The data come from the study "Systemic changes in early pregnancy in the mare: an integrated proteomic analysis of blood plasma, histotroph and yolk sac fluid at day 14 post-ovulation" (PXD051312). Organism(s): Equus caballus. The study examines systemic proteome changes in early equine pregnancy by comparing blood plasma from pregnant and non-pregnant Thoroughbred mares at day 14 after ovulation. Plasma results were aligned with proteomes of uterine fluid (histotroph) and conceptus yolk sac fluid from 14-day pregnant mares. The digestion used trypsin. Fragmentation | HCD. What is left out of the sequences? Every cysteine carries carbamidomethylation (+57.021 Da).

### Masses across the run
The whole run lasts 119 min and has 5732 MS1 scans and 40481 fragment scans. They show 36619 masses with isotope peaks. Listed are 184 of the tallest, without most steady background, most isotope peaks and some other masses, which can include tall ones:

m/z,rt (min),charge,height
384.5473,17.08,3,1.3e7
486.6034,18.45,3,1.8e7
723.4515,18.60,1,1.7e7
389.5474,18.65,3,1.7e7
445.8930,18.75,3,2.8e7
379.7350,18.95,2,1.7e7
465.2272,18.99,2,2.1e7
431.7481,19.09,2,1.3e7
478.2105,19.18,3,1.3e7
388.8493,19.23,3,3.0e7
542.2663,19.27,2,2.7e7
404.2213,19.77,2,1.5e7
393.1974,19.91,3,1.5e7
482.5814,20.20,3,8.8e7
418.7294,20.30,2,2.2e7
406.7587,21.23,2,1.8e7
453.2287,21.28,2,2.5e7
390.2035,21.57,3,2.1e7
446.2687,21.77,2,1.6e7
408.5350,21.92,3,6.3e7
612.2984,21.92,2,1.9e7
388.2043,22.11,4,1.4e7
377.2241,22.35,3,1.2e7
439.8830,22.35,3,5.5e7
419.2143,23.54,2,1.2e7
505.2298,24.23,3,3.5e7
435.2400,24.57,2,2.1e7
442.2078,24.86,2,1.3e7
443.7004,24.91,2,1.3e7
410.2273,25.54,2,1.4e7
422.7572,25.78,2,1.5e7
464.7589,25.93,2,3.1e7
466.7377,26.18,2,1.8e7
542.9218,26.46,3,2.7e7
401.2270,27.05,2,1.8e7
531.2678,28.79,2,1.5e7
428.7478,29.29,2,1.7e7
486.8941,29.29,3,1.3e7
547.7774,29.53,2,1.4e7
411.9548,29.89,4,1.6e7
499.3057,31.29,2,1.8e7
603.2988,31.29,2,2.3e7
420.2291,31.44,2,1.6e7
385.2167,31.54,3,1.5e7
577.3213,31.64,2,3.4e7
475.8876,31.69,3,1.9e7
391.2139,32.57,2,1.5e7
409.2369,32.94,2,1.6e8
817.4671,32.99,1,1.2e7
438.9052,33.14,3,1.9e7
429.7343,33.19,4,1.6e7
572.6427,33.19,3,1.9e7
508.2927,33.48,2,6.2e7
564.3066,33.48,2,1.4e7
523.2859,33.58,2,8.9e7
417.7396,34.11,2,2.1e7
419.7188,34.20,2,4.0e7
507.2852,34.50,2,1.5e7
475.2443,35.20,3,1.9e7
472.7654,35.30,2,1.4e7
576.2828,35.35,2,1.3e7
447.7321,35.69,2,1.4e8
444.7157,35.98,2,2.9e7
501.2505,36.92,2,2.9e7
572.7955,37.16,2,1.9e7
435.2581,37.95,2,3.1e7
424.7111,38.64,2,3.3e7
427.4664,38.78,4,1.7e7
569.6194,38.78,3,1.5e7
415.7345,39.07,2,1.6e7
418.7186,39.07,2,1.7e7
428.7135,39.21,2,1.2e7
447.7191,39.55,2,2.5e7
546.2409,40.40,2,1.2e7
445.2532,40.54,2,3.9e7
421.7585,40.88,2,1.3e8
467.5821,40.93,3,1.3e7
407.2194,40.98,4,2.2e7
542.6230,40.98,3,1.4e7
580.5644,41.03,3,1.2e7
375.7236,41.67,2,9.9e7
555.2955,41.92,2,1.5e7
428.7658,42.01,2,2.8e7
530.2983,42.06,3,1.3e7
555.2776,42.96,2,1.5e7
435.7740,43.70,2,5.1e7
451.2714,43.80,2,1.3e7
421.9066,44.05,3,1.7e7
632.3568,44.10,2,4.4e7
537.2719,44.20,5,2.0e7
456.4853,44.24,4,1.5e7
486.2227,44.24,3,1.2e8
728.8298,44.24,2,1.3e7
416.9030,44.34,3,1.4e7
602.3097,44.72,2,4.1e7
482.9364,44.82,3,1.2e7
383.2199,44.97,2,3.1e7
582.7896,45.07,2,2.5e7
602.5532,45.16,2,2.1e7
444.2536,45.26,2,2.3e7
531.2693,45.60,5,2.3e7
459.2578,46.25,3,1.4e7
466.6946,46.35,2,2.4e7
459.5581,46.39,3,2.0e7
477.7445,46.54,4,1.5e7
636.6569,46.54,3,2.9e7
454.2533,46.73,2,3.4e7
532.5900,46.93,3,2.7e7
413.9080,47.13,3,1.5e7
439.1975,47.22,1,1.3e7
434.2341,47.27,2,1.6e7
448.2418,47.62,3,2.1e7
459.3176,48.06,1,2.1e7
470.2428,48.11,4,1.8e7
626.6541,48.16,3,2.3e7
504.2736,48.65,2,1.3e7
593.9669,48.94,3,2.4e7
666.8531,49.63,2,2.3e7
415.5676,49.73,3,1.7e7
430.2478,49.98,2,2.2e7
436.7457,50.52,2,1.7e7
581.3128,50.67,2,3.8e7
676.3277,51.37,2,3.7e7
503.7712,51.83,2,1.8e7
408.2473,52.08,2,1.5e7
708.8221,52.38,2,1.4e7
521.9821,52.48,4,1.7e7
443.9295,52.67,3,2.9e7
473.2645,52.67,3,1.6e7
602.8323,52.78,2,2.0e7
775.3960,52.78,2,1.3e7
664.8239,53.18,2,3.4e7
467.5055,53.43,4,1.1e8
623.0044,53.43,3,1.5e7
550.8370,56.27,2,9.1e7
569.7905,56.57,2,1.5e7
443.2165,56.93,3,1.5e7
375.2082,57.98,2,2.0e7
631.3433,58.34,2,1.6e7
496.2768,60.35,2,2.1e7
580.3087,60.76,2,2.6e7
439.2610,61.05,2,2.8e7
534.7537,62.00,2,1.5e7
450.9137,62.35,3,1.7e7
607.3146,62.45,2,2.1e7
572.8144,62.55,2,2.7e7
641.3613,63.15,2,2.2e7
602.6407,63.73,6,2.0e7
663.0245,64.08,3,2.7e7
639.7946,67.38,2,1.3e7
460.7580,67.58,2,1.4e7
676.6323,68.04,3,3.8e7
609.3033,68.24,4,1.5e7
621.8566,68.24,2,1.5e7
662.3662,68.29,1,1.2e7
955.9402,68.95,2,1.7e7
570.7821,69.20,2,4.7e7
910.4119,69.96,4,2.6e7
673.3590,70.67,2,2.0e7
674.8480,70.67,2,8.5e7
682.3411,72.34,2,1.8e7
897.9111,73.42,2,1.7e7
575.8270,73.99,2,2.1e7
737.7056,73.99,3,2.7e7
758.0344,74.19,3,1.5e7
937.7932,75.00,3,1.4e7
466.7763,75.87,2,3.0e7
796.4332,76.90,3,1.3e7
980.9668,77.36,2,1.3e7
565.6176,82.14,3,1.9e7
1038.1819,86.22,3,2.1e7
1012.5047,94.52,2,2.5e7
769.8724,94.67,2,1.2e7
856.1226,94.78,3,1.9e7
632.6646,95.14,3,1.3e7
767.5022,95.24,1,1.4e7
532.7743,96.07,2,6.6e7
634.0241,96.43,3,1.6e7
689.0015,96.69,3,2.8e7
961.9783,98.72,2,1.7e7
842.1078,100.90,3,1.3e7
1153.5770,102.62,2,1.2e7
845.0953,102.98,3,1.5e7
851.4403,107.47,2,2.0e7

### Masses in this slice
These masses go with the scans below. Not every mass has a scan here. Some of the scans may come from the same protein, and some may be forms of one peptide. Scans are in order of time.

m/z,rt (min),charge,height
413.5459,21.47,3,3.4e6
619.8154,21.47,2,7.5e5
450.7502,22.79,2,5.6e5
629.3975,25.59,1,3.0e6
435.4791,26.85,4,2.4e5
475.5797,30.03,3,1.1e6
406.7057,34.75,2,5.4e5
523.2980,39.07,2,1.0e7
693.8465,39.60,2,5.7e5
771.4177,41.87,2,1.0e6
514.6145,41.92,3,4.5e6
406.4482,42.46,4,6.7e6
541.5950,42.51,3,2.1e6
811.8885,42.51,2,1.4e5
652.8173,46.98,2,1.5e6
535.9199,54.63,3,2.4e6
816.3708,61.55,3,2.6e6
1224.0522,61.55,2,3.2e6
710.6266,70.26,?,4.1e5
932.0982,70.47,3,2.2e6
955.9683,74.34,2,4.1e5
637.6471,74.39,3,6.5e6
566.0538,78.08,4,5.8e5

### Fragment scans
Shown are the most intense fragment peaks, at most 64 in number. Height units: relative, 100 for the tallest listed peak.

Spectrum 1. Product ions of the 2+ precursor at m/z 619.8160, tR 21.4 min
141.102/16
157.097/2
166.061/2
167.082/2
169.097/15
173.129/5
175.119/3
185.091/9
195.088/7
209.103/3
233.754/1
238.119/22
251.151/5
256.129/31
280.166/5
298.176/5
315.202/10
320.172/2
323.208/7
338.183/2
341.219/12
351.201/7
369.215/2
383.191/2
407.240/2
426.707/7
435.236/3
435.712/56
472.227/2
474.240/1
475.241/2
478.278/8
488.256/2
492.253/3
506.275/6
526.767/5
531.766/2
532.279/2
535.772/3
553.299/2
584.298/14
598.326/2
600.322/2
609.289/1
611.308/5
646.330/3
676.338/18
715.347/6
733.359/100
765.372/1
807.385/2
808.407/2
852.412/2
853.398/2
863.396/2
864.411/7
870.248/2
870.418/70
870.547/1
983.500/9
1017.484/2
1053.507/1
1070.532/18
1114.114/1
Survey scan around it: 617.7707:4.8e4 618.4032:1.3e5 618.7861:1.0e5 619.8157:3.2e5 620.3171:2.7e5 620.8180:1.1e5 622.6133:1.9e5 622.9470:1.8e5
Peptide: APSIHGGSGGRGVS (99%)
Protein: Keratin, type I cytoskeletal 19 (A0A3Q2L5E0) (or a close relative)
Marked peaks: a2 = 141.102 | GV internal = 157.097 | PS-H2O internal = 167.082 | b2 = 169.097 | PS internal = 185.091 | HG internal = 195.088 | b3-H2O = 238.119 | IH internal = 251.151 | b3 = 256.129 | PSI-H2O internal = 280.166 | PSI internal = 298.176 | SIH-H2O internal = 320.172 | SIH internal = 338.183 | a4 = 341.219 | b4-H2O = 351.201 | b4 = 369.215 | y10-H2O++ = 426.707 | PSIH internal = 435.236 | y10++ = 435.712 | a5 = 478.278 | y11++ = 492.253 | b5 = 506.275 | y12-H2O++ = 526.767 | y6 = 532.279 | y12++ = 535.772 | y13++ = 584.298 | precursor-NH3++ = 611.308 | y8 = 676.338 | y9-H2O = 715.347 | y9 = 733.359 | y10-H2O = 852.412 | y10-NH3 = 853.398 | y10 = 870.418 | y11 = 983.500 | b12-NH3 = 1017.484 | y12-NH3 = 1053.507 | y12 = 1070.532

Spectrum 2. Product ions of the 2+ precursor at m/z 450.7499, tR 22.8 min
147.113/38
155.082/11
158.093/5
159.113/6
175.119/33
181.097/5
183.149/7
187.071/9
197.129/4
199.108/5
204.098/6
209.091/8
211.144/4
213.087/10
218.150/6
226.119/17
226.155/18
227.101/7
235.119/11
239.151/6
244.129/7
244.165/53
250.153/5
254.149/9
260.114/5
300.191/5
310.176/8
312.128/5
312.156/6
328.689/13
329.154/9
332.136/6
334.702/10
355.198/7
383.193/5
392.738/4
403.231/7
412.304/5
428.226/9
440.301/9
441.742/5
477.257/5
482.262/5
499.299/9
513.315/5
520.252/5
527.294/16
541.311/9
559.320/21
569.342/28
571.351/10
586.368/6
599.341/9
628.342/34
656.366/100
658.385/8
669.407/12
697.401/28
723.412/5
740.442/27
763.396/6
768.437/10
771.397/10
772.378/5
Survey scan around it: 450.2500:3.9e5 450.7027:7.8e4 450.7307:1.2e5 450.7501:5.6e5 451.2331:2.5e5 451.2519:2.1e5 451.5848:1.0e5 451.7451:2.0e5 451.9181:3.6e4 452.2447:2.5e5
Peptide: VRALEQAN (65%); alternatively something unlisted (35%)
Protein: Keratin, type I cytoskeletal 19 (A0A3Q2L5E0) (or a close relative), if the peptide is right
Marked peaks: y2-NH3 = 187.071 | y2 = 204.098 | b2-NH3 = 239.151 | a4 = 412.304 | b4 = 440.301 | precursor-H2O++ = 441.742 | b5 = 569.342 | a6 = 669.407 | b6 = 697.401 | a7 = 740.442 | b7 = 768.437

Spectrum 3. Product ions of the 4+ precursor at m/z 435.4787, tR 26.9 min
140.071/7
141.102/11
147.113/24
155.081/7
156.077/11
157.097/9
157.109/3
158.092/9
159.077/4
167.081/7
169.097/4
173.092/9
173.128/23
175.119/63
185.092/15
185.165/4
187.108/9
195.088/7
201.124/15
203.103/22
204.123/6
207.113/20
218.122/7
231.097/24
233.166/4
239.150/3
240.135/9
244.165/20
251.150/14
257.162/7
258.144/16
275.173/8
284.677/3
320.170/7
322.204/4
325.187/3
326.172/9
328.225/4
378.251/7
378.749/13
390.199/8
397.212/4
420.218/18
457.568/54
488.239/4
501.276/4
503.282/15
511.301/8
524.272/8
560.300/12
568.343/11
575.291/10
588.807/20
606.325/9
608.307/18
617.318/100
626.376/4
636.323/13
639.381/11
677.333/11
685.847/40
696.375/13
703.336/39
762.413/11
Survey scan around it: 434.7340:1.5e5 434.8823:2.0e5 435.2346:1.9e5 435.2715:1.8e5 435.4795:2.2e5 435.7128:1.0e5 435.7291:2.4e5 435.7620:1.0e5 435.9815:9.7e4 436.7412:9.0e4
Peptide: APSIHGGSGGRGVSVSSAR (99%)
Protein: Keratin, type I cytoskeletal 19 (A0A3Q2L5E0) (or a close relative)
Marked peaks: a2 = 141.102 | GV internal = 157.097 | y1-H2O = 157.109 | y1-NH3 = 158.092 | SA internal = 159.077 | PS-H2O internal = 167.081 | b2 = 169.097 | SI-CO internal = 173.128 | y1 = 175.119 | PS internal = 185.092 | VS internal = 187.108 | HG internal = 195.088 | SI internal = 201.124 | IH internal = 251.150 | y4 = 420.218 | y15+++ = 457.568 | y5-H2O = 501.276 | y17+++ = 524.272 | y12++ = 560.300 | y13++ = 588.807 | y6 = 606.325 | y14-H2O++ = 608.307 | y14++ = 617.318 | y15-NH3++ = 677.333 | y15++ = 685.847 | y8 = 762.413

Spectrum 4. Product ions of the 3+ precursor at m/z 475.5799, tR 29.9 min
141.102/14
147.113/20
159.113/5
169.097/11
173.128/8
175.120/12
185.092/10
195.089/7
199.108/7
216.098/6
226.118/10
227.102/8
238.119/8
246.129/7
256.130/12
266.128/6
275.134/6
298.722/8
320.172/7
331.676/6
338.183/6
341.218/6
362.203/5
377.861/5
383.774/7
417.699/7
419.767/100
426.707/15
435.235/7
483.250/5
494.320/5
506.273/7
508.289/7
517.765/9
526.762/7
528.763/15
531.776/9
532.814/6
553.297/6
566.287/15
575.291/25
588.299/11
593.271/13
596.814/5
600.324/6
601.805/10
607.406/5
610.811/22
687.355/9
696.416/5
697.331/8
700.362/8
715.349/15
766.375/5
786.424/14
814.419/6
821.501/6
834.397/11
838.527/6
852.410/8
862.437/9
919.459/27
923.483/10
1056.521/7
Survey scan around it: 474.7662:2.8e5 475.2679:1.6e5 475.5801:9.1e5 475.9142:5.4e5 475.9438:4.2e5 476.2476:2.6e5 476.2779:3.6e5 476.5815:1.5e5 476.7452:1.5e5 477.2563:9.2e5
Compared with scan 1, the neutral mass is about 186.10 Da heavier. Recurring here: scan 1's b2, b3 and b5. Shifted by that mass, divided by the ion's charge: that scan's y8 to 862.437 (y10 here), y9 to 919.459 (y11 here), y10 to 1056.521 (y12 here), y10++ to 528.763 (y12++ here).
Peptide: APSIHGGSGGRGVSVS (90%)
Protein: Keratin, type I cytoskeletal 19 (A0A3Q2L5E0) (or a close relative)
Marked peaks: a2 = 141.102 | b2 = 169.097 | b3-H2O = 238.119 | b3 = 256.130 | SIH-H2O internal = 320.172 | SIH internal = 338.183 | PSIH internal = 435.235 | b5 = 506.273 | b12++ = 517.765 | y12++ = 528.763 | b14-H2O++ = 601.805 | b14++ = 610.811 | y10 = 862.437 | y11 = 919.459 | y12 = 1056.521

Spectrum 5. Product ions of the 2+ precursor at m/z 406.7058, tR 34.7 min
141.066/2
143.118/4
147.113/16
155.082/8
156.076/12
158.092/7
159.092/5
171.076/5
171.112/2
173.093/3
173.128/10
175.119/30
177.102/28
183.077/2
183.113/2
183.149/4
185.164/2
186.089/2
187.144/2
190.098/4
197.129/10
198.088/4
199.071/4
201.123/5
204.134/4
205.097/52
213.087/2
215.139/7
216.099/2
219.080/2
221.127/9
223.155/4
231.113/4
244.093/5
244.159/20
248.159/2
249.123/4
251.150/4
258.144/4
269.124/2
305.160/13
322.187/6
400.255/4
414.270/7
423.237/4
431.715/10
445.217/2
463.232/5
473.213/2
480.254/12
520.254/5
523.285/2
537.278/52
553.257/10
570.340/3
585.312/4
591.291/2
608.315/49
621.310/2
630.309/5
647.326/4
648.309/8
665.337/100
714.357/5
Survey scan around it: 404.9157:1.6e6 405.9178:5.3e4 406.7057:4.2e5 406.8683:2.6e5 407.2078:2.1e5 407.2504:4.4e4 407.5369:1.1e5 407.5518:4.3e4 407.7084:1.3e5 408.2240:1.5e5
Peptide: FGAGGTFR (99%)
Protein: Keratin, type I cytoskeletal 19 (A0A3Q2L5E0) (or a close relative)
Marked peaks: y1-NH3 = 158.092 | y1 = 175.119 | a2 = 177.102 | GAG internal = 186.089 | GGT-H2O internal = 198.088 | b2 = 205.097 | GGT internal = 216.099 | TF-CO internal = 221.127 | TF-H2O internal = 231.113 | TF internal = 249.123 | y2-NH3 = 305.160 | y2 = 322.187 | y3 = 423.237 | y4-NH3 = 463.232 | b6-H2O = 473.213 | y4 = 480.254 | y5-NH3 = 520.254 | y5 = 537.278 | y6-NH3 = 591.291 | y6 = 608.315 | y7-H2O = 647.326 | y7-NH3 = 648.309 | y7 = 665.337

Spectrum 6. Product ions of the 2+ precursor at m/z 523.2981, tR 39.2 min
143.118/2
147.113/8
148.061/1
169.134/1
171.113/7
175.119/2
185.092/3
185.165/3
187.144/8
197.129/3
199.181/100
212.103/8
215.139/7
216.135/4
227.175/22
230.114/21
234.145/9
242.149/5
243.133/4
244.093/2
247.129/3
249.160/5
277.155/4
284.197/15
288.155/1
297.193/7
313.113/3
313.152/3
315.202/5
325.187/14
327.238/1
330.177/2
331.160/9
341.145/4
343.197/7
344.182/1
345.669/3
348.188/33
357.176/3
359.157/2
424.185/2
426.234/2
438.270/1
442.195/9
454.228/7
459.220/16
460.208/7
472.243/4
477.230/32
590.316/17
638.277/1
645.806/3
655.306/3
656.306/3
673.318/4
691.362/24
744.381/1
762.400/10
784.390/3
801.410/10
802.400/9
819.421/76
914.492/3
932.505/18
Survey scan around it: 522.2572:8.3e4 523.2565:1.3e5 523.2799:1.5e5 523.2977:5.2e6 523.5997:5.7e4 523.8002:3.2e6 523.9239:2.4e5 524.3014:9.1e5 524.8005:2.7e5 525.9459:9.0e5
Peptide: ILGATIENSK (99%)
Protein: Keratin, type I cytoskeletal 19 (A0A3Q2L5E0) (or a close relative)
Marked peaks: LG-CO internal = 143.118 | y1 = 147.113 | LG internal = 171.113 | TI-CO internal = 187.144 | TI-H2O internal = 197.129 | a2 = 199.181 | GAT-H2O internal = 212.103 | TI internal = 215.139 | y2-H2O = 216.135 | b2 = 227.175 | GAT internal = 230.114 | y2 = 234.145 | LGA internal = 242.149 | IE internal = 243.133 | EN internal = 244.093 | b3 = 284.197 | y3-H2O = 330.177 | y3-NH3 = 331.160 | LGAT internal = 343.197 | TIE internal = 344.182 | y3 = 348.188 | IEN internal = 357.176 | b5-H2O = 438.270 | y4-H2O = 459.220 | y4-NH3 = 460.208 | y4 = 477.230 | y5 = 590.316 | y6 = 691.362 | y7 = 762.400 | y8-H2O = 801.410 | y8-NH3 = 802.400 | y8 = 819.421 | y9-H2O = 914.492 | y9 = 932.505

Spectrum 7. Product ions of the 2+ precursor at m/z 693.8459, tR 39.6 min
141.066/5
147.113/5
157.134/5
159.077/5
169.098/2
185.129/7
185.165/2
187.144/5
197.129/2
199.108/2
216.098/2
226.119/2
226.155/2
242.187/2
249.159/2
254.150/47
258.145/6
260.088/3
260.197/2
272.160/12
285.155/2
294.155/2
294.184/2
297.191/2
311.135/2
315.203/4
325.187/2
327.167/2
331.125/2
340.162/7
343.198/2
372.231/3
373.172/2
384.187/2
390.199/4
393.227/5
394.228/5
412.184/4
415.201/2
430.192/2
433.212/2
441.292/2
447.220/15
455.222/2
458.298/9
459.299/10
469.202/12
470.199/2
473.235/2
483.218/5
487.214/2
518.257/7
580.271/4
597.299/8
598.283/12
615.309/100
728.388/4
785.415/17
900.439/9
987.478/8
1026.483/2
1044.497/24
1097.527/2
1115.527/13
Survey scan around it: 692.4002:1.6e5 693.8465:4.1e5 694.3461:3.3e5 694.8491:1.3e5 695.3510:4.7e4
Peptide: GTLAGSDGLPAGNEK (99%)
Protein: Keratin, type I cytoskeletal 19 (A0A3Q2L5E0) (or a close relative)
Marked peaks: b2-H2O = 141.066 | y1 = 147.113 | LA-CO internal = 157.134 | b2 = 159.077 | PA internal = 169.098 | LA internal = 185.129 | AGS internal = 216.098 | PAG internal = 226.119 | b3-H2O = 254.150 | y2-H2O = 258.145 | GSD internal = 260.088 | b3 = 272.160 | a4 = 315.203 | b4-H2O = 325.187 | AGSD internal = 331.125 | PAGN internal = 340.162 | b4 = 343.198 | y3-NH3 = 373.172 | y3 = 390.199 | y4-NH3 = 430.192 | y4 = 447.220 | PAGNE internal = 469.202 | y5 = 518.257 | y6-H2O = 597.299 | y6-NH3 = 598.283 | y6 = 615.309 | y7 = 728.388 | y8 = 785.415 | y9 = 900.439 | y10 = 987.478 | y11-H2O = 1026.483 | y11 = 1044.497 | y12-H2O = 1097.527 | y12 = 1115.527

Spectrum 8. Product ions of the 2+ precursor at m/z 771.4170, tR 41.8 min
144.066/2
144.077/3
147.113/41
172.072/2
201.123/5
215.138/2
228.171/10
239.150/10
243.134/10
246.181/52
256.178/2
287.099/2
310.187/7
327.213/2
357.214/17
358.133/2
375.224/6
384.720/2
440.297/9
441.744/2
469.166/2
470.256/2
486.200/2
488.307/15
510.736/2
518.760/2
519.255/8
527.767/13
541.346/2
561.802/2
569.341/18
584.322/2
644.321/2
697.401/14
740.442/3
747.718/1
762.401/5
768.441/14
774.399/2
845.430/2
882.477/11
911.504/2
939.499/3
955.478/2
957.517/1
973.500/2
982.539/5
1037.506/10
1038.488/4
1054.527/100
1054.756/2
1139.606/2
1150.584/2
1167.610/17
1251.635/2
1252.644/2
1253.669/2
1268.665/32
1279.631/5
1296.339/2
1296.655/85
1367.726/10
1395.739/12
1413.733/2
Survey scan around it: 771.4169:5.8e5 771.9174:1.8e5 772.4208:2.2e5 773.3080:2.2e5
Peptide: VRALEQANGDLEVK (99%)
Protein: Keratin, type I cytoskeletal 19 (A0A3Q2L5E0) (or a close relative)
Marked peaks: NG-CO internal = 144.077 | y1 = 147.113 | NG internal = 172.072 | LE-CO internal = 215.138 | y2-H2O = 228.171 | b2-NH3 = 239.150 | LE internal = 243.134 | y2 = 246.181 | b2 = 256.178 | NGD internal = 287.099 | b3-NH3 = 310.187 | b3 = 327.213 | y3-H2O = 357.214 | y3 = 375.224 | b7++ = 384.720 | b4 = 440.297 | b8++ = 441.744 | b9++ = 470.256 | y4 = 488.307 | b10-H2O++ = 518.760 | b10-NH3++ = 519.255 | b10++ = 527.767 | a5 = 541.346 | b5 = 569.341 | b6 = 697.401 | a7 = 740.442 | b7 = 768.441 | y7 = 774.399 | y8 = 845.430 | b8 = 882.477 | a9 = 911.504 | b9 = 939.499 | y9-H2O = 955.478 | y9 = 973.500 | b10-NH3 = 1037.506 | b10 = 1054.527 | b11-NH3 = 1150.584 | b11 = 1167.610 | a12 = 1268.665 | b12-NH3 = 1279.631 | b12 = 1296.655

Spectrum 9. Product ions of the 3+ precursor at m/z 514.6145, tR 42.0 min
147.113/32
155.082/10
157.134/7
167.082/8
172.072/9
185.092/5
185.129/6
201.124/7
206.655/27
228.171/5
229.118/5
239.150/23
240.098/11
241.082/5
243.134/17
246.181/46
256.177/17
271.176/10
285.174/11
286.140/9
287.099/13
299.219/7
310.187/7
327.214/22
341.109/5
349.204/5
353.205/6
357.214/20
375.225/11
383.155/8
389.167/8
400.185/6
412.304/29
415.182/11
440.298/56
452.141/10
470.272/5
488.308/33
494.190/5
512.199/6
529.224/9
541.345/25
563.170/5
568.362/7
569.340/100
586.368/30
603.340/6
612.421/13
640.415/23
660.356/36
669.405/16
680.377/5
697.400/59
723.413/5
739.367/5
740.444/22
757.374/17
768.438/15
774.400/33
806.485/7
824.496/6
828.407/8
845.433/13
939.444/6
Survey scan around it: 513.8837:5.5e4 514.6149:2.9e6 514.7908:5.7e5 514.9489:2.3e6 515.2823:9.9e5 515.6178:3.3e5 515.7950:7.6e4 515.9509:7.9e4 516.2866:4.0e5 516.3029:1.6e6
Same neutral mass as scan 8, in a different charge state and at about the same time. The peaks in common include scan 8's b6, b7, y1, y2, y3, y4, y7 and y8.
Peptide: VRALEQANGDLEVK (99%)
Protein: Keratin, type I cytoskeletal 19 (A0A3Q2L5E0) (or a close relative)
Marked peaks: y1 = 147.113 | AL-CO internal = 157.134 | NG internal = 172.072 | AL internal = 185.129 | DL-CO internal = 201.124 | y2-H2O = 228.171 | DL internal = 229.118 | b2-NH3 = 239.150 | LE internal = 243.134 | y2 = 246.181 | b2 = 256.177 | b5++ = 285.174 | GDL internal = 286.140 | NGD internal = 287.099 | a3 = 299.219 | b3-NH3 = 310.187 | b3 = 327.214 | b6++ = 349.204 | y3-H2O = 357.214 | y3 = 375.225 | NGDL internal = 400.185 | a4 = 412.304 | GDLE internal = 415.182 | b4 = 440.298 | RALE internal = 470.272 | y4 = 488.308 | a5 = 541.345 | b5 = 569.340 | y5 = 603.340 | y6 = 660.356 | a6 = 669.405 | b6-NH3 = 680.377 | b6 = 697.400 | a7 = 740.444 | y7-NH3 = 757.374 | b7 = 768.438 | y7 = 774.400 | y8-NH3 = 828.407 | y8 = 845.433

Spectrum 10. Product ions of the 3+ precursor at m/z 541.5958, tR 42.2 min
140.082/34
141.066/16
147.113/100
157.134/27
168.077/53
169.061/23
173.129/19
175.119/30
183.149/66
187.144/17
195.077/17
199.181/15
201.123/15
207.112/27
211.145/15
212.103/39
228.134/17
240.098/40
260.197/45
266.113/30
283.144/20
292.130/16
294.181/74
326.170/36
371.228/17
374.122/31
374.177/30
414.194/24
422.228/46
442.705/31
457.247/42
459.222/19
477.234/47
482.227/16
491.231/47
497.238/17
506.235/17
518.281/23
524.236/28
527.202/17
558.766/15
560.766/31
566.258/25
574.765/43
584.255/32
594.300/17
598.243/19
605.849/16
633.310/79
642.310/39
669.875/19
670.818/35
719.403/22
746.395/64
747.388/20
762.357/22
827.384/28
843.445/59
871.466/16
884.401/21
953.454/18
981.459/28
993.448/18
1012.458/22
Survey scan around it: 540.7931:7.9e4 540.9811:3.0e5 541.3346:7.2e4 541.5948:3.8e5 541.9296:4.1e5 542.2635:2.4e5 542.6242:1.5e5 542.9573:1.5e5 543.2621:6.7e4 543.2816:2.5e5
Peptide: QGPGPARDYSHYFK (90%)
Protein: Keratin, type I cytoskeletal 19 (A0A3Q2L5E0) (or a close relative)
Marked peaks: y1 = 147.113 | b2-H2O = 168.077 | b2-NH3 = 169.061 | GPG internal = 212.103 | b3-NH3 = 266.113 | b3 = 283.144 | y2 = 294.181 | y6-NH3++ = 414.194 | y3 = 457.247 | b6-NH3 = 491.231 | b10-H2O++ = 506.235 | b11-H2O++ = 574.765 | y4 = 594.300 | y10-H2O++ = 633.310 | y10++ = 642.310 | y11++ = 670.818 | b8-NH3 = 762.357 | y6-NH3 = 827.384 | b10-NH3 = 1012.458

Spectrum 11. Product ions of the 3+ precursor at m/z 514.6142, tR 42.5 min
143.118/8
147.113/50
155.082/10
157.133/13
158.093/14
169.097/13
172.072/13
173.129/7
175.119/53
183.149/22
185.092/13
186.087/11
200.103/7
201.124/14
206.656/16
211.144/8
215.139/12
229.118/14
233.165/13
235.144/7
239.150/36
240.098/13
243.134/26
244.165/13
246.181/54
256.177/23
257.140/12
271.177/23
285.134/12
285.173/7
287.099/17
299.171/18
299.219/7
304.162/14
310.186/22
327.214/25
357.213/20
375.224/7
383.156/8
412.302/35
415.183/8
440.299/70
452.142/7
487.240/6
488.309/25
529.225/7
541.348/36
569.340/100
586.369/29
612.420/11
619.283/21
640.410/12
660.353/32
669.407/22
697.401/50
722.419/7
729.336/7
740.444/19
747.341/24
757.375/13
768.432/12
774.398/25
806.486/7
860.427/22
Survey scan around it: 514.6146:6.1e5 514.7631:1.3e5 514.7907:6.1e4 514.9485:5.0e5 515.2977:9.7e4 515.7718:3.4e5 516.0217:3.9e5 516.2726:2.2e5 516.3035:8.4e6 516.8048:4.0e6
Same precursor as scan 9 and at about the same time. The peaks in common include that scan's b6, b7, y1, y2, y3, y4, y6 and y7.
Peptide: VRALEQANGDLEVK (99%)
Protein: Keratin, type I cytoskeletal 19 (A0A3Q2L5E0) (or a close relative)
Marked peaks: y1 = 147.113 | AN-CO internal = 158.093 | NG internal = 172.072 | AN internal = 186.087 | QA internal = 200.103 | DL-CO internal = 201.124 | LE-CO internal = 215.139 | DL internal = 229.118 | b2-NH3 = 239.150 | LE internal = 243.134 | y2 = 246.181 | b2 = 256.177 | b5++ = 285.173 | NGD internal = 287.099 | a3 = 299.219 | b3-NH3 = 310.186 | b3 = 327.214 | y3-H2O = 357.213 | y3 = 375.224 | a4 = 412.302 | GDLE internal = 415.183 | b4 = 440.299 | y4 = 488.309 | a5 = 541.348 | b5 = 569.340 | y6 = 660.353 | a6 = 669.407 | b6 = 697.401 | a7 = 740.444 | y7-NH3 = 757.375 | b7 = 768.432 | y7 = 774.398

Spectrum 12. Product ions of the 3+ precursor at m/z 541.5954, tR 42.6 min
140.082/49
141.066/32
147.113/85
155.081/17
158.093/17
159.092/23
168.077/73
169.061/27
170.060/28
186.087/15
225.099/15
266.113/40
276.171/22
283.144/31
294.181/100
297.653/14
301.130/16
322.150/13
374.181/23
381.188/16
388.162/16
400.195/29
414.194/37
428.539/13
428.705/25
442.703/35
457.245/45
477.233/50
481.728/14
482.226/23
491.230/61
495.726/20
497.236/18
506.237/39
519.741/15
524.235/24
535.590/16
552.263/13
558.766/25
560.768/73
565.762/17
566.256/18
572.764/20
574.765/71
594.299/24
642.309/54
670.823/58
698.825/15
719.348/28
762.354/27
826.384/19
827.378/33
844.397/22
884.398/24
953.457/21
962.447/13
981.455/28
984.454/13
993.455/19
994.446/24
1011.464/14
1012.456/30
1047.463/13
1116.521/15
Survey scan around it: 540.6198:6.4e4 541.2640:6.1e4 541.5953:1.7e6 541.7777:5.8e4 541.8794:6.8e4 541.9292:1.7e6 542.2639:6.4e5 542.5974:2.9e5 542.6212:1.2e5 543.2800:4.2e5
Same precursor as scan 10 and at about the same time. Recurring here: that scan's b3, y1, y2, y3, y4, y10++ and y11++.
Peptide: QGPGPARDYSHYFK (99%)
Protein: Keratin, type I cytoskeletal 19 (A0A3Q2L5E0) (or a close relative)
Marked peaks: y1 = 147.113 | GP internal = 155.081 | a2 = 158.093 | b2-H2O = 168.077 | b2-NH3 = 169.061 | b2 = 186.087 | SH internal = 225.099 | b3-NH3 = 266.113 | y2-H2O = 276.171 | b3 = 283.144 | y2 = 294.181 | y4++ = 297.653 | HY internal = 301.130 | b4-H2O = 322.150 | b8-H2O++ = 381.188 | YSH internal = 388.162 | y6-NH3++ = 414.194 | y3 = 457.245 | b10-H2O++ = 506.237 | precursor-H2O+++ = 535.590 | b11-H2O++ = 574.765 | y4 = 594.299 | y10++ = 642.309 | y11++ = 670.823 | y12++ = 719.348 | b8-NH3 = 762.354 | y6-H2O = 826.384 | y6-NH3 = 827.378 | y6 = 844.397 | b10-H2O = 1011.464 | b10-NH3 = 1012.456

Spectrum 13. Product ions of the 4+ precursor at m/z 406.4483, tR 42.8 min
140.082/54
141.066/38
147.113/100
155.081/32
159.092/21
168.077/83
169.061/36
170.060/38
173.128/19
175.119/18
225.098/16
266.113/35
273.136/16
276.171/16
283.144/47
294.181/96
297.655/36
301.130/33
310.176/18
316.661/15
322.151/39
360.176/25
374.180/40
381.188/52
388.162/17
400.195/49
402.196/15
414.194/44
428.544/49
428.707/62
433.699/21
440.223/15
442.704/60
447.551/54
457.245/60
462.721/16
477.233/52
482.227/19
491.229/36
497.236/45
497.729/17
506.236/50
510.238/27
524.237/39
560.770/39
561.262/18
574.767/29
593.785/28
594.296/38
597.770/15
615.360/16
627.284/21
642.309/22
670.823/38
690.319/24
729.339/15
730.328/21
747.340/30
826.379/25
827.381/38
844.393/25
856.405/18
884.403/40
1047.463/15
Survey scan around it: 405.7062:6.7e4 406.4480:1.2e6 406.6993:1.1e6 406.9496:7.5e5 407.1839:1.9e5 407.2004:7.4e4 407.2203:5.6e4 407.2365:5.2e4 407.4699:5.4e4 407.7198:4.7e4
The same neutral mass as scan 12, at another charge and at about the same time. The peaks in common include that scan's b3, y1, y2, y3, y4++, y6, y10++ and y11++.
Peptide: QGPGPARDYSHYFK (99%)
Protein: Keratin, type I cytoskeletal 19 (A0A3Q2L5E0) (or a close relative)
Marked peaks: y1 = 147.113 | GP internal = 155.081 | b2-H2O = 168.077 | b2-NH3 = 169.061 | SH internal = 225.098 | b3-NH3 = 266.113 | HY-CO internal = 273.136 | y2-H2O = 276.171 | b3 = 283.144 | y2 = 294.181 | y4++ = 297.655 | HY internal = 301.130 | b4-H2O = 322.151 | y12++++ = 360.176 | b8-H2O++ = 381.188 | YSH internal = 388.162 | precursor-NH3++++ = 402.196 | y6-NH3++ = 414.194 | y10+++ = 428.544 | y3-NH3 = 440.223 | y11+++ = 447.551 | y3 = 457.245 | b9-H2O++ = 462.721 | b6-NH3 = 491.229 | b10-H2O++ = 506.236 | b11-H2O++ = 574.767 | y9++ = 593.785 | PGPARD internal = 594.296 | y10++ = 642.309 | y11++ = 670.823 | PARDYS internal = 690.319 | b13-NH3++ = 730.328 | y6 = 844.393

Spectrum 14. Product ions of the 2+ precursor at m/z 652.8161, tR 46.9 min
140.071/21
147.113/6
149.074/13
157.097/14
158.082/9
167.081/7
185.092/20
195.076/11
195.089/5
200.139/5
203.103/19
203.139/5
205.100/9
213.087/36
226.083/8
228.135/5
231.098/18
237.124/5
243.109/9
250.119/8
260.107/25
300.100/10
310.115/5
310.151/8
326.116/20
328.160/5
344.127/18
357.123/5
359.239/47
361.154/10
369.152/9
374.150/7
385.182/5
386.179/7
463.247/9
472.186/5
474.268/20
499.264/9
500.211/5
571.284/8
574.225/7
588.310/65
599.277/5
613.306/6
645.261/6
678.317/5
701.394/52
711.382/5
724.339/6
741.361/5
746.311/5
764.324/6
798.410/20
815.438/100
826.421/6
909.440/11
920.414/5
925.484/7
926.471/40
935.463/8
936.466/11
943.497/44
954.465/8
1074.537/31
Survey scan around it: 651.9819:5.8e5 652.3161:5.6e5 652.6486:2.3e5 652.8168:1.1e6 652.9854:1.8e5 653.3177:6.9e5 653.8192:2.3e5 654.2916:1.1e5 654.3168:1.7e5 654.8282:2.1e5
Peptide: ETMQNLNDRLA (99%)
Protein: Keratin, type I cytoskeletal 19 (A0A3Q2L5E0) (or a close relative)
Marked peaks: NL-CO internal = 200.139 | a2 = 203.103 | y2 = 203.139 | b2-H2O = 213.087 | NL internal = 228.135 | b2 = 231.098 | QN internal = 243.109 | MQ internal = 260.107 | b3-H2O = 344.127 | y3 = 359.239 | TMQ internal = 361.154 | MQN internal = 374.150 | NDR internal = 386.179 | y8-H2O++ = 463.247 | b4-H2O = 472.186 | y4 = 474.268 | LNDR internal = 499.264 | y5-NH3 = 571.284 | y5 = 588.310 | y6 = 701.394 | y7-NH3 = 798.410 | y7 = 815.438 | y8-H2O = 925.484 | y8-NH3 = 926.471 | y8 = 943.497 | y9 = 1074.537

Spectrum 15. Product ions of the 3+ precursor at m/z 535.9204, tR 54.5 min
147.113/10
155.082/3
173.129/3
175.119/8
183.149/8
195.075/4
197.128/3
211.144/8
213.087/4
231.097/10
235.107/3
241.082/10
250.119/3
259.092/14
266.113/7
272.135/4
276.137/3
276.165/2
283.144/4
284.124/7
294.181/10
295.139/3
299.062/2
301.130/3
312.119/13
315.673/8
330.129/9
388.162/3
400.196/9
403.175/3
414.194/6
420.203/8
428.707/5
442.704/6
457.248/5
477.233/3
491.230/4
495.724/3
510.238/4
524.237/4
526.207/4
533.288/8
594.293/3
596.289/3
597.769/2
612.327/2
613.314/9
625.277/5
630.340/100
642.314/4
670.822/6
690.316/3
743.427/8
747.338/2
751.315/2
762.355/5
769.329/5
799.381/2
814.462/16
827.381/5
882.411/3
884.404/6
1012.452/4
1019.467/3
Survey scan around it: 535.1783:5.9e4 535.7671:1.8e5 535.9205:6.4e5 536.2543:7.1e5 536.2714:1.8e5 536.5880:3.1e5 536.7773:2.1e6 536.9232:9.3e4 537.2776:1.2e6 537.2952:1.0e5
Against scan 13, this peptide measures about 17.02 Da lighter. The peaks in common include scan 13's y1, y2, y3, y10++ and y11++. Moved by the same mass: scan 13's b3 to 266.113.
Peptide: [-17.0265]-QGPGPARDYSHYFK (99%)
Protein: Keratin, type I cytoskeletal 19 (A0A3Q2L5E0) (or a close relative)
Marked peaks: y1 = 147.113 | b3 = 266.113 | y2 = 294.181 | y6-NH3++ = 414.194 | y3 = 457.248 | b6 = 491.230 | y10++ = 642.314 | y11++ = 670.822 | b8 = 762.355 | y6-NH3 = 827.381 | b10 = 1012.452
Probably co-isolated: EEALPLMNR, charge 2, m/z 536.78; its peaks: y1 = 175.119 | b2 = 259.092 | b3 = 330.129 | y3 = 420.203 | y4 = 533.288 | y5 = 630.340 | y6 = 743.427 | y7 = 814.462

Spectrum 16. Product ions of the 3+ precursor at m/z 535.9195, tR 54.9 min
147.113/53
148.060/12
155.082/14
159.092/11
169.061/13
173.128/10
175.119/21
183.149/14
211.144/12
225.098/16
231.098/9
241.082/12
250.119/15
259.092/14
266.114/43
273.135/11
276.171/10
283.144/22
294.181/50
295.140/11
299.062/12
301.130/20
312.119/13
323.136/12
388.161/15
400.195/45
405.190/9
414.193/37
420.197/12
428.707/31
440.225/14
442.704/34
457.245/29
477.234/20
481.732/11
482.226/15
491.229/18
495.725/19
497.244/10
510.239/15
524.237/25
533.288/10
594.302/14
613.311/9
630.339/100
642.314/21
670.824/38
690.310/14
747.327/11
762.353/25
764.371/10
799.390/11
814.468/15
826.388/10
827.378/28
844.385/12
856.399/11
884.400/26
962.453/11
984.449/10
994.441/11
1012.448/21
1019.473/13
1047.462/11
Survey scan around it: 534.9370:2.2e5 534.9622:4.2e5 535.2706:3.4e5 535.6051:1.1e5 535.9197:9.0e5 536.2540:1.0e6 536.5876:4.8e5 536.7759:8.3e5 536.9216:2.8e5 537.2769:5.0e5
The same precursor as scan 15 and at about the same time. Shared peaks include that scan's b6, b8, b10, y1, y2, y3, y10++ and y11++.
Peptide: [-17.0265]-QGPGPARDYSHYFK (99%)
Protein: Keratin, type I cytoskeletal 19 (A0A3Q2L5E0) (or a close relative)
Marked peaks: y1 = 147.113 | b2 = 169.061 | b3 = 266.114 | y2-H2O = 276.171 | y2 = 294.181 | a4 = 295.140 | b4 = 323.136 | YSH internal = 388.161 | y6-NH3++ = 414.193 | PARD internal = 440.225 | y3 = 457.245 | b6 = 491.229 | y4 = 594.302 | y10++ = 642.314 | y11++ = 670.824 | b8 = 762.353 | y6-H2O = 826.388 | y6-NH3 = 827.378 | a10 = 984.449 | b10-H2O = 994.441 | b10 = 1012.448

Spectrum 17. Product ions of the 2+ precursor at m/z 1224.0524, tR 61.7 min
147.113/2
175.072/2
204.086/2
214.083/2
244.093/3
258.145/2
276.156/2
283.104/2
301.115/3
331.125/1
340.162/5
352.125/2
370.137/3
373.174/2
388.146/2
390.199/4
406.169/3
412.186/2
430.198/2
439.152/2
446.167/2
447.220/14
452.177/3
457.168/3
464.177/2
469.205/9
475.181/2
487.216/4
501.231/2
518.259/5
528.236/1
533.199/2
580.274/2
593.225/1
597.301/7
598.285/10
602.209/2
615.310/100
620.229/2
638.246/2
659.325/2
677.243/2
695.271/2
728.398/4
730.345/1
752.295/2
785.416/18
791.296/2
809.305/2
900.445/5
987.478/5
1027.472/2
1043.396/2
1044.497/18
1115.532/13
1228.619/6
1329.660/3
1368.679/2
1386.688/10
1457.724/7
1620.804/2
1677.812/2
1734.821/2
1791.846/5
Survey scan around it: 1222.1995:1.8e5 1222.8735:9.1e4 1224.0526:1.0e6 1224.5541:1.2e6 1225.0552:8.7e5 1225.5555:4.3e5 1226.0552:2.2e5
Compared with scan 7, this peptide measures about 1060.41 Da heavier. Shared peaks include that scan's y5, y6, y7, y8, y9, y10, y11 and y12.
Peptide: SSSSGSYGGGYAGTLAGSDGLPAGNEK (99%)
Protein: Keratin, type I cytoskeletal 19 (A0A3Q2L5E0) (or a close relative)
Marked peaks: y1 = 147.113 | b2 = 175.072 | b3-H2O = 244.093 | y2-H2O = 258.145 | y2 = 276.156 | GNE-H2O internal = 283.104 | GNE internal = 301.115 | b4-H2O = 331.125 | PAGN internal = 340.162 | y3-NH3 = 373.174 | b5-H2O = 388.146 | y3 = 390.199 | y4-NH3 = 430.198 | y4 = 447.220 | PAGNE internal = 469.205 | b6-H2O = 475.181 | y5-NH3 = 501.231 | y5 = 518.259 | y6-H2O = 597.301 | y6-NH3 = 598.285 | y6 = 615.310 | b7-H2O = 638.246 | b8-H2O = 695.271 | y7 = 728.398 | y8 = 785.416 | b10-H2O = 809.305 | y9 = 900.445 | y10 = 987.478 | y11-NH3 = 1027.472 | y11 = 1044.497 | y12 = 1115.532 | y13 = 1228.619 | y14 = 1329.660 | y15-H2O = 1368.679 | y15 = 1386.688 | y16 = 1457.724 | y18 = 1677.812 | y19 = 1734.821 | y20 = 1791.846

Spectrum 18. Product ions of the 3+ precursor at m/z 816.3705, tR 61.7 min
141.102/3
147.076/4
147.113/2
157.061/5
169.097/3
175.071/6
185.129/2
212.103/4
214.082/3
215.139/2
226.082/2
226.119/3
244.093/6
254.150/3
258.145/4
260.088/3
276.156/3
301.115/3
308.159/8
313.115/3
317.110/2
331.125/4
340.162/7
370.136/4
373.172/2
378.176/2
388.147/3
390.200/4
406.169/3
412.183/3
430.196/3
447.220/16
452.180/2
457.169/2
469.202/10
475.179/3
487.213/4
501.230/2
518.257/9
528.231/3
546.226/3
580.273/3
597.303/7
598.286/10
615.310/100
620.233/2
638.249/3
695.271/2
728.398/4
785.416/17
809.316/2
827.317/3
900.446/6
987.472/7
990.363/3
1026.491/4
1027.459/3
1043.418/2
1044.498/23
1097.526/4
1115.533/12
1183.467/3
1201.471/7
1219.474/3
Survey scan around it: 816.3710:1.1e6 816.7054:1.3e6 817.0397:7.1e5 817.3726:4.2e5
The same neutral mass as scan 17, in a different charge state and at about the same time. Shared peaks include that scan's y5, y6, y7, y8, y9, y10, y11 and y12.
Peptide: SSSSGSYGGGYAGTLAGSDGLPAGNEK (99%)
Protein: Keratin, type I cytoskeletal 19 (A0A3Q2L5E0) (or a close relative)
Marked peaks: PA-CO internal = 141.102 | a2 = 147.076 | y1 = 147.113 | b2-H2O = 157.061 | PA internal = 169.097 | b2 = 175.071 | LA internal = 185.129 | TL internal = 215.139 | PAG internal = 226.119 | b3-H2O = 244.093 | y2-H2O = 258.145 | GSD internal = 260.088 | y2 = 276.156 | GNE internal = 301.115 | y6++ = 308.159 | GSDG internal = 317.110 | b4-H2O = 331.125 | PAGN internal = 340.162 | y3-NH3 = 373.172 | b5-H2O = 388.147 | y3 = 390.200 | y4-NH3 = 430.196 | y4 = 447.220 | PAGNE internal = 469.202 | b6-H2O = 475.179 | y5-NH3 = 501.230 | y5 = 518.257 | y6-H2O = 597.303 | y6-NH3 = 598.286 | y6 = 615.310 | b7-H2O = 638.249 | b8-H2O = 695.271 | y7 = 728.398 | y8 = 785.416 | b10 = 827.317 | y9 = 900.446 | y10 = 987.472 | y11-H2O = 1026.491 | y11 = 1044.498 | y12-H2O = 1097.526 | y12 = 1115.533 | b14-H2O = 1201.471

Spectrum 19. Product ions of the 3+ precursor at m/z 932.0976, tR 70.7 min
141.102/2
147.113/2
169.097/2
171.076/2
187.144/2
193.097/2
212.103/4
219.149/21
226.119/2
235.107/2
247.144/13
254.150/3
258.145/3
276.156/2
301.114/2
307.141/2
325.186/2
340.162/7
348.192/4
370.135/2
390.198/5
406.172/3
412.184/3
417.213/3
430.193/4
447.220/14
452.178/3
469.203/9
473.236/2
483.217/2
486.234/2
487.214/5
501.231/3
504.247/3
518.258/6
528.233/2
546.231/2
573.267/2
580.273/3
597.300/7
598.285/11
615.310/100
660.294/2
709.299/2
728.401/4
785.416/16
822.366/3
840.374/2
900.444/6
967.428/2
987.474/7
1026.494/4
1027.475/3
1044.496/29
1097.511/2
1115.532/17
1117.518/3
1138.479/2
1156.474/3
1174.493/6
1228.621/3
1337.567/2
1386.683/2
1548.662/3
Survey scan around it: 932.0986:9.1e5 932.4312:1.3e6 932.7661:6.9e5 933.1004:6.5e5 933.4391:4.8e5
Relative to scan 17, this peptide measures about 347.18 Da heavier. The peaks in common include that scan's y7, y8, y9, y10, y11, y12, y13 and y15.
Peptide: FVTSSSSGSYGGGYAGTLAGSDGLPAGNEK (99%)
Protein: Keratin, type I cytoskeletal 19 (A0A3Q2L5E0) (or a close relative)
Marked peaks: PA-CO internal = 141.102 | y1 = 147.113 | PA internal = 169.097 | a2 = 219.149 | PAG internal = 226.119 | YA internal = 235.107 | b2 = 247.144 | y2-H2O = 258.145 | y2 = 276.156 | GNE internal = 301.114 | PAGN internal = 340.162 | b3 = 348.192 | y3 = 390.198 | b4-H2O = 417.213 | y4-NH3 = 430.193 | y4 = 447.220 | PAGNE internal = 469.203 | y5-NH3 = 501.231 | b5-H2O = 504.247 | y5 = 518.258 | y6-H2O = 597.300 | y6-NH3 = 598.285 | y6 = 615.310 | y7 = 728.401 | y8 = 785.416 | b9-H2O = 822.366 | b9 = 840.374 | y9 = 900.444 | y10 = 987.474 | y11-H2O = 1026.494 | y11-NH3 = 1027.475 | y11 = 1044.496 | y12 = 1115.532 | b13 = 1174.493 | y13 = 1228.621 | b14 = 1337.567 | y15 = 1386.683 | b17-H2O = 1548.662

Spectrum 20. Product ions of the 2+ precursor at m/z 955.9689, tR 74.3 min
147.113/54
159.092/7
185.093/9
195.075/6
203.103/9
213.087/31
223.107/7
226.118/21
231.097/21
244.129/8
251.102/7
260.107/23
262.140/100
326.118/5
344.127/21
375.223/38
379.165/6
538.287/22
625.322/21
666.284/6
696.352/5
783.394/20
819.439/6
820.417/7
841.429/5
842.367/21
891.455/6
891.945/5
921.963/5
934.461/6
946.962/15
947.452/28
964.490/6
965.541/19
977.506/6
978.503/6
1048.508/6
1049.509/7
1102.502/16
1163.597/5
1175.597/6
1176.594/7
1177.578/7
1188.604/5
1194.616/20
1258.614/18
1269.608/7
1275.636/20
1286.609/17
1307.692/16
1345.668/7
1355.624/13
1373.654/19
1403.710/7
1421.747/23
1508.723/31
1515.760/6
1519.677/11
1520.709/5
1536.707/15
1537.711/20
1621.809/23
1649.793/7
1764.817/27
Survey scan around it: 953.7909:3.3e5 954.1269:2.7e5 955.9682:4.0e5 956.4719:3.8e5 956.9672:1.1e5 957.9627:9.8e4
Compared with scan 14, the neutral mass is about 606.31 Da heavier. Recurring here: scan 14's b2. Shifted by that mass: scan 14's y3 to 965.541 (y8 here), y5 to 1194.616 (y10 here), y6 to 1307.692 (y11 here), y7 to 1421.747 (y12 here).
Peptide: ETMQNLNDRLASYLDK (99%)
Protein: Keratin, type I cytoskeletal 19 (A0A3Q2L5E0) (or a close relative)
Marked peaks: y1 = 147.113 | a2 = 203.103 | b2-H2O = 213.087 | SY-CO internal = 223.107 | b2 = 231.097 | y2-H2O = 244.129 | SY internal = 251.102 | MQ internal = 260.107 | y2 = 262.140 | b3-H2O = 344.127 | y3 = 375.223 | y4 = 538.287 | y5 = 625.322 | y6 = 696.352 | y15++ = 891.455 | precursor-H2O++ = 946.962 | precursor-NH3++ = 947.452 | y8 = 965.541 | b9 = 1102.502 | y10-H2O = 1176.594 | y10-NH3 = 1177.578 | y10 = 1194.616 | a11 = 1258.614 | b11 = 1286.609 | y11 = 1307.692 | b12-H2O = 1355.624 | b12 = 1373.654 | y12-H2O = 1403.710 | y12 = 1421.747 | a13 = 1508.723 | b13-NH3 = 1519.677 | b13 = 1536.707 | b13 isotope = 1537.711 | a14 = 1621.809 | b14 = 1649.793 | b15 = 1764.817

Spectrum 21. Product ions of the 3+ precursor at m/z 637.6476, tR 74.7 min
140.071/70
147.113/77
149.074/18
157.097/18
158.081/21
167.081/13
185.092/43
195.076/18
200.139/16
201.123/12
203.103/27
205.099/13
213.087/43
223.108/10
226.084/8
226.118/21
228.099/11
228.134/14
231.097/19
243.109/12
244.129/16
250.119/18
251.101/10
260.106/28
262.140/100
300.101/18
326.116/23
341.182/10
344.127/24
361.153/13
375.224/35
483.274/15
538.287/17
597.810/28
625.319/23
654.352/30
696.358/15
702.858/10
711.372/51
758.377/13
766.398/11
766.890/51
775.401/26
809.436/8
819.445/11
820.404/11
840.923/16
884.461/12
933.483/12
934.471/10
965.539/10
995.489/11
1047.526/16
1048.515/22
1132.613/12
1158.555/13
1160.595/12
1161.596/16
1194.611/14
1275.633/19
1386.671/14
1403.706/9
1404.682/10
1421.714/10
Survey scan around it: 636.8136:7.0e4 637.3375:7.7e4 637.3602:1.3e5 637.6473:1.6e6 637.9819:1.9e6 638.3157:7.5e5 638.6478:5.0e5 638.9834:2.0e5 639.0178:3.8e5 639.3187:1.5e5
Same neutral mass as scan 20, in a different charge state and at about the same time. The peaks in common include that scan's y1, y2, y3, y4, y5, y6, y8 and y10.
Peptide: ETMQNLNDRLASYLDK (99%)
Protein: Keratin, type I cytoskeletal 19 (A0A3Q2L5E0) (or a close relative)
Marked peaks: y1 = 147.113 | NL-CO internal = 200.139 | a2 = 203.103 | b2-H2O = 213.087 | SY-CO internal = 223.108 | NL internal = 228.134 | b2 = 231.097 | QN internal = 243.109 | y2-H2O = 244.129 | SY internal = 251.101 | MQ internal = 260.106 | y2 = 262.140 | b3-H2O = 344.127 | TMQ internal = 361.153 | y3 = 375.224 | y8++ = 483.274 | y4 = 538.287 | y10++ = 597.810 | y5 = 625.319 | y11++ = 654.352 | y6 = 696.358 | y12-NH3++ = 702.858 | y12++ = 711.372 | y13-H2O++ = 766.398 | y13-NH3++ = 766.890 | y13++ = 775.401 | y7 = 809.436 | y14++ = 840.923 | y8 = 965.539 | y10 = 1194.611

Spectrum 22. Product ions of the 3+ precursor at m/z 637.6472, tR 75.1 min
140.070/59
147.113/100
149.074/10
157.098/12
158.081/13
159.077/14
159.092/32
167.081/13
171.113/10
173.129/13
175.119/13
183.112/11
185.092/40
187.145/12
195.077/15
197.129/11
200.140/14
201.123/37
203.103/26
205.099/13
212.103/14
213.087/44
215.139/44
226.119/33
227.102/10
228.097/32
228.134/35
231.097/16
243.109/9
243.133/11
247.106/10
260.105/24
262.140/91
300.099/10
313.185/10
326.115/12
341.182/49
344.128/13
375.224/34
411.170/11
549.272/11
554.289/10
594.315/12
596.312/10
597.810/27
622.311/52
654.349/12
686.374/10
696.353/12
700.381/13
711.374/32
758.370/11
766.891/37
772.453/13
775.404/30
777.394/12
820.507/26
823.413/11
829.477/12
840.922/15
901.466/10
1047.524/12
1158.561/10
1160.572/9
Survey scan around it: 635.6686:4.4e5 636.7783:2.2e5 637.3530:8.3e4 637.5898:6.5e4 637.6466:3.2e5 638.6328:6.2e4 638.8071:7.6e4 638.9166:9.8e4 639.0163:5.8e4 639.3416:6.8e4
Same precursor as scan 21 and at about the same time. Recurring here: that scan's y2, y3, y6, y10++, y11++, y12++, y13++ and y14++.
Peptide: ETMQNLNDRLASYLDK (99%)
Protein: Keratin, type I cytoskeletal 19 (A0A3Q2L5E0) (or a close relative)
Marked peaks: y1 = 147.113 | a2 = 203.103 | b2-H2O = 213.087 | b2 = 231.097 | y2 = 262.140 | b3-H2O = 344.128 | y3 = 375.224 | y10++ = 597.810 | y11++ = 654.349 | y6 = 696.353 | y12++ = 711.374 | y13-NH3++ = 766.891 | y13++ = 775.404 | y14++ = 840.922

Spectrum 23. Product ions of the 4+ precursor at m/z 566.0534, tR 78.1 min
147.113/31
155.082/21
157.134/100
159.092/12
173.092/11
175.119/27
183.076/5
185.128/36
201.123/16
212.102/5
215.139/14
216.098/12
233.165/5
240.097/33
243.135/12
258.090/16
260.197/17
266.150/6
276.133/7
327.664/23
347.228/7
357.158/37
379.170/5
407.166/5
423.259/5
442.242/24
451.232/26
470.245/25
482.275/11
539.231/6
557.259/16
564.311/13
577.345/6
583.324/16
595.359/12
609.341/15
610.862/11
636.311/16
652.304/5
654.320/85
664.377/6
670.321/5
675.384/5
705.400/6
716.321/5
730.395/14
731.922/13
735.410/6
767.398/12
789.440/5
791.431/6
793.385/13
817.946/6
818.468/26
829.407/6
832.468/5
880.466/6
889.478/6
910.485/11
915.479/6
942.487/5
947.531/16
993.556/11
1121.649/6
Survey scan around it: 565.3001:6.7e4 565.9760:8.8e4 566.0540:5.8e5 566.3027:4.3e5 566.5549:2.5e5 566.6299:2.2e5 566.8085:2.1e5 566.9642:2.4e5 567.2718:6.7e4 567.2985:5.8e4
Peptide: ALEQANGDLEVKIRDWYLK (99%)
Protein: Keratin, type I cytoskeletal 19 (A0A3Q2L5E0) (or a close relative)
Marked peaks: y1 = 147.113 | a2 = 157.134 | W immonium = 159.092 | b2 = 185.128 | y2 = 260.197 | y3 = 423.259 | y4 = 609.341 | y9++ = 610.862 | y10++ = 675.384 | y11++ = 731.922 | y12++ = 789.440 | y13++ = 817.946 | y6 = 880.466 | y15++ = 910.485 | y7 = 993.556 | y8 = 1121.649
Probably co-isolated: SQGVFQCGPASVFGVR, charge 3, m/z 565.95; its peaks: y1 = 175.119 | b2 = 216.098 | y5 = 577.345 | y6 = 664.377 | y7 = 735.410 | y8 = 832.468

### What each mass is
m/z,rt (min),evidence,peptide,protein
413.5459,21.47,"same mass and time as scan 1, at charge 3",APSIHGGSGGRGVS,"Keratin, type I cytoskeletal 19 (A0A3Q2L5E0) (or a close relative)"
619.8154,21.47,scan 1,APSIHGGSGGRGVS,"Keratin, type I cytoskeletal 19 (A0A3Q2L5E0) (or a close relative)"
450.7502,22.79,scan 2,VRALEQAN (uncertain),"Keratin, type I cytoskeletal 19 (A0A3Q2L5E0) (or a close relative), if the peptide is right"
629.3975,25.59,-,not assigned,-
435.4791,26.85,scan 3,APSIHGGSGGRGVSVSSAR,"Keratin, type I cytoskeletal 19 (A0A3Q2L5E0) (or a close relative)"
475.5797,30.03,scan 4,APSIHGGSGGRGVSVS,"Keratin, type I cytoskeletal 19 (A0A3Q2L5E0) (or a close relative)"
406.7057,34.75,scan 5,FGAGGTFR,"Keratin, type I cytoskeletal 19 (A0A3Q2L5E0) (or a close relative)"
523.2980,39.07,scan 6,ILGATIENSK,"Keratin, type I cytoskeletal 19 (A0A3Q2L5E0) (or a close relative)"
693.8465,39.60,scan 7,GTLAGSDGLPAGNEK,"Keratin, type I cytoskeletal 19 (A0A3Q2L5E0) (or a close relative)"
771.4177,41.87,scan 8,VRALEQANGDLEVK,"Keratin, type I cytoskeletal 19 (A0A3Q2L5E0) (or a close relative)"
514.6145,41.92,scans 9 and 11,VRALEQANGDLEVK,"Keratin, type I cytoskeletal 19 (A0A3Q2L5E0) (or a close relative)"
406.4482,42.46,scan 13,QGPGPARDYSHYFK,"Keratin, type I cytoskeletal 19 (A0A3Q2L5E0) (or a close relative)"
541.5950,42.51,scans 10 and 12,QGPGPARDYSHYFK,"Keratin, type I cytoskeletal 19 (A0A3Q2L5E0) (or a close relative)"
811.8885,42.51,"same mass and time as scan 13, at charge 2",QGPGPARDYSHYFK,"Keratin, type I cytoskeletal 19 (A0A3Q2L5E0) (or a close relative)"
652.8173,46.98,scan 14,ETMQNLNDRLA,"Keratin, type I cytoskeletal 19 (A0A3Q2L5E0) (or a close relative)"
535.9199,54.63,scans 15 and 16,[-17.0265]-QGPGPARDYSHYFK,"Keratin, type I cytoskeletal 19 (A0A3Q2L5E0) (or a close relative)"
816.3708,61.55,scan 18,SSSSGSYGGGYAGTLAGSDGLPAGNEK,"Keratin, type I cytoskeletal 19 (A0A3Q2L5E0) (or a close relative)"
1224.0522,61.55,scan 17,SSSSGSYGGGYAGTLAGSDGLPAGNEK,"Keratin, type I cytoskeletal 19 (A0A3Q2L5E0) (or a close relative)"
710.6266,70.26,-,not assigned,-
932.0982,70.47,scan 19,FVTSSSSGSYGGGYAGTLAGSDGLPAGNEK,"Keratin, type I cytoskeletal 19 (A0A3Q2L5E0) (or a close relative)"
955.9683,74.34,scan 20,ETMQNLNDRLASYLDK,"Keratin, type I cytoskeletal 19 (A0A3Q2L5E0) (or a close relative)"
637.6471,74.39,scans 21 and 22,ETMQNLNDRLASYLDK,"Keratin, type I cytoskeletal 19 (A0A3Q2L5E0) (or a close relative)"
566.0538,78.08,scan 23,ALEQANGDLEVKIRDWYLK,"Keratin, type I cytoskeletal 19 (A0A3Q2L5E0) (or a close relative)"

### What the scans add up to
- Scans 1, 3, 4, 5, 6, 7, 8, 9, 10, 11, 12, 13, 14, 15, 16, 17, 18, 19, 20, 21, 22 and 23: 13 peptides of Keratin, type I cytoskeletal 19 (A0A3Q2L5E0). These scans cover residues 25-132 and 141-150 of its 400 residues. Scan 2 may belong here too.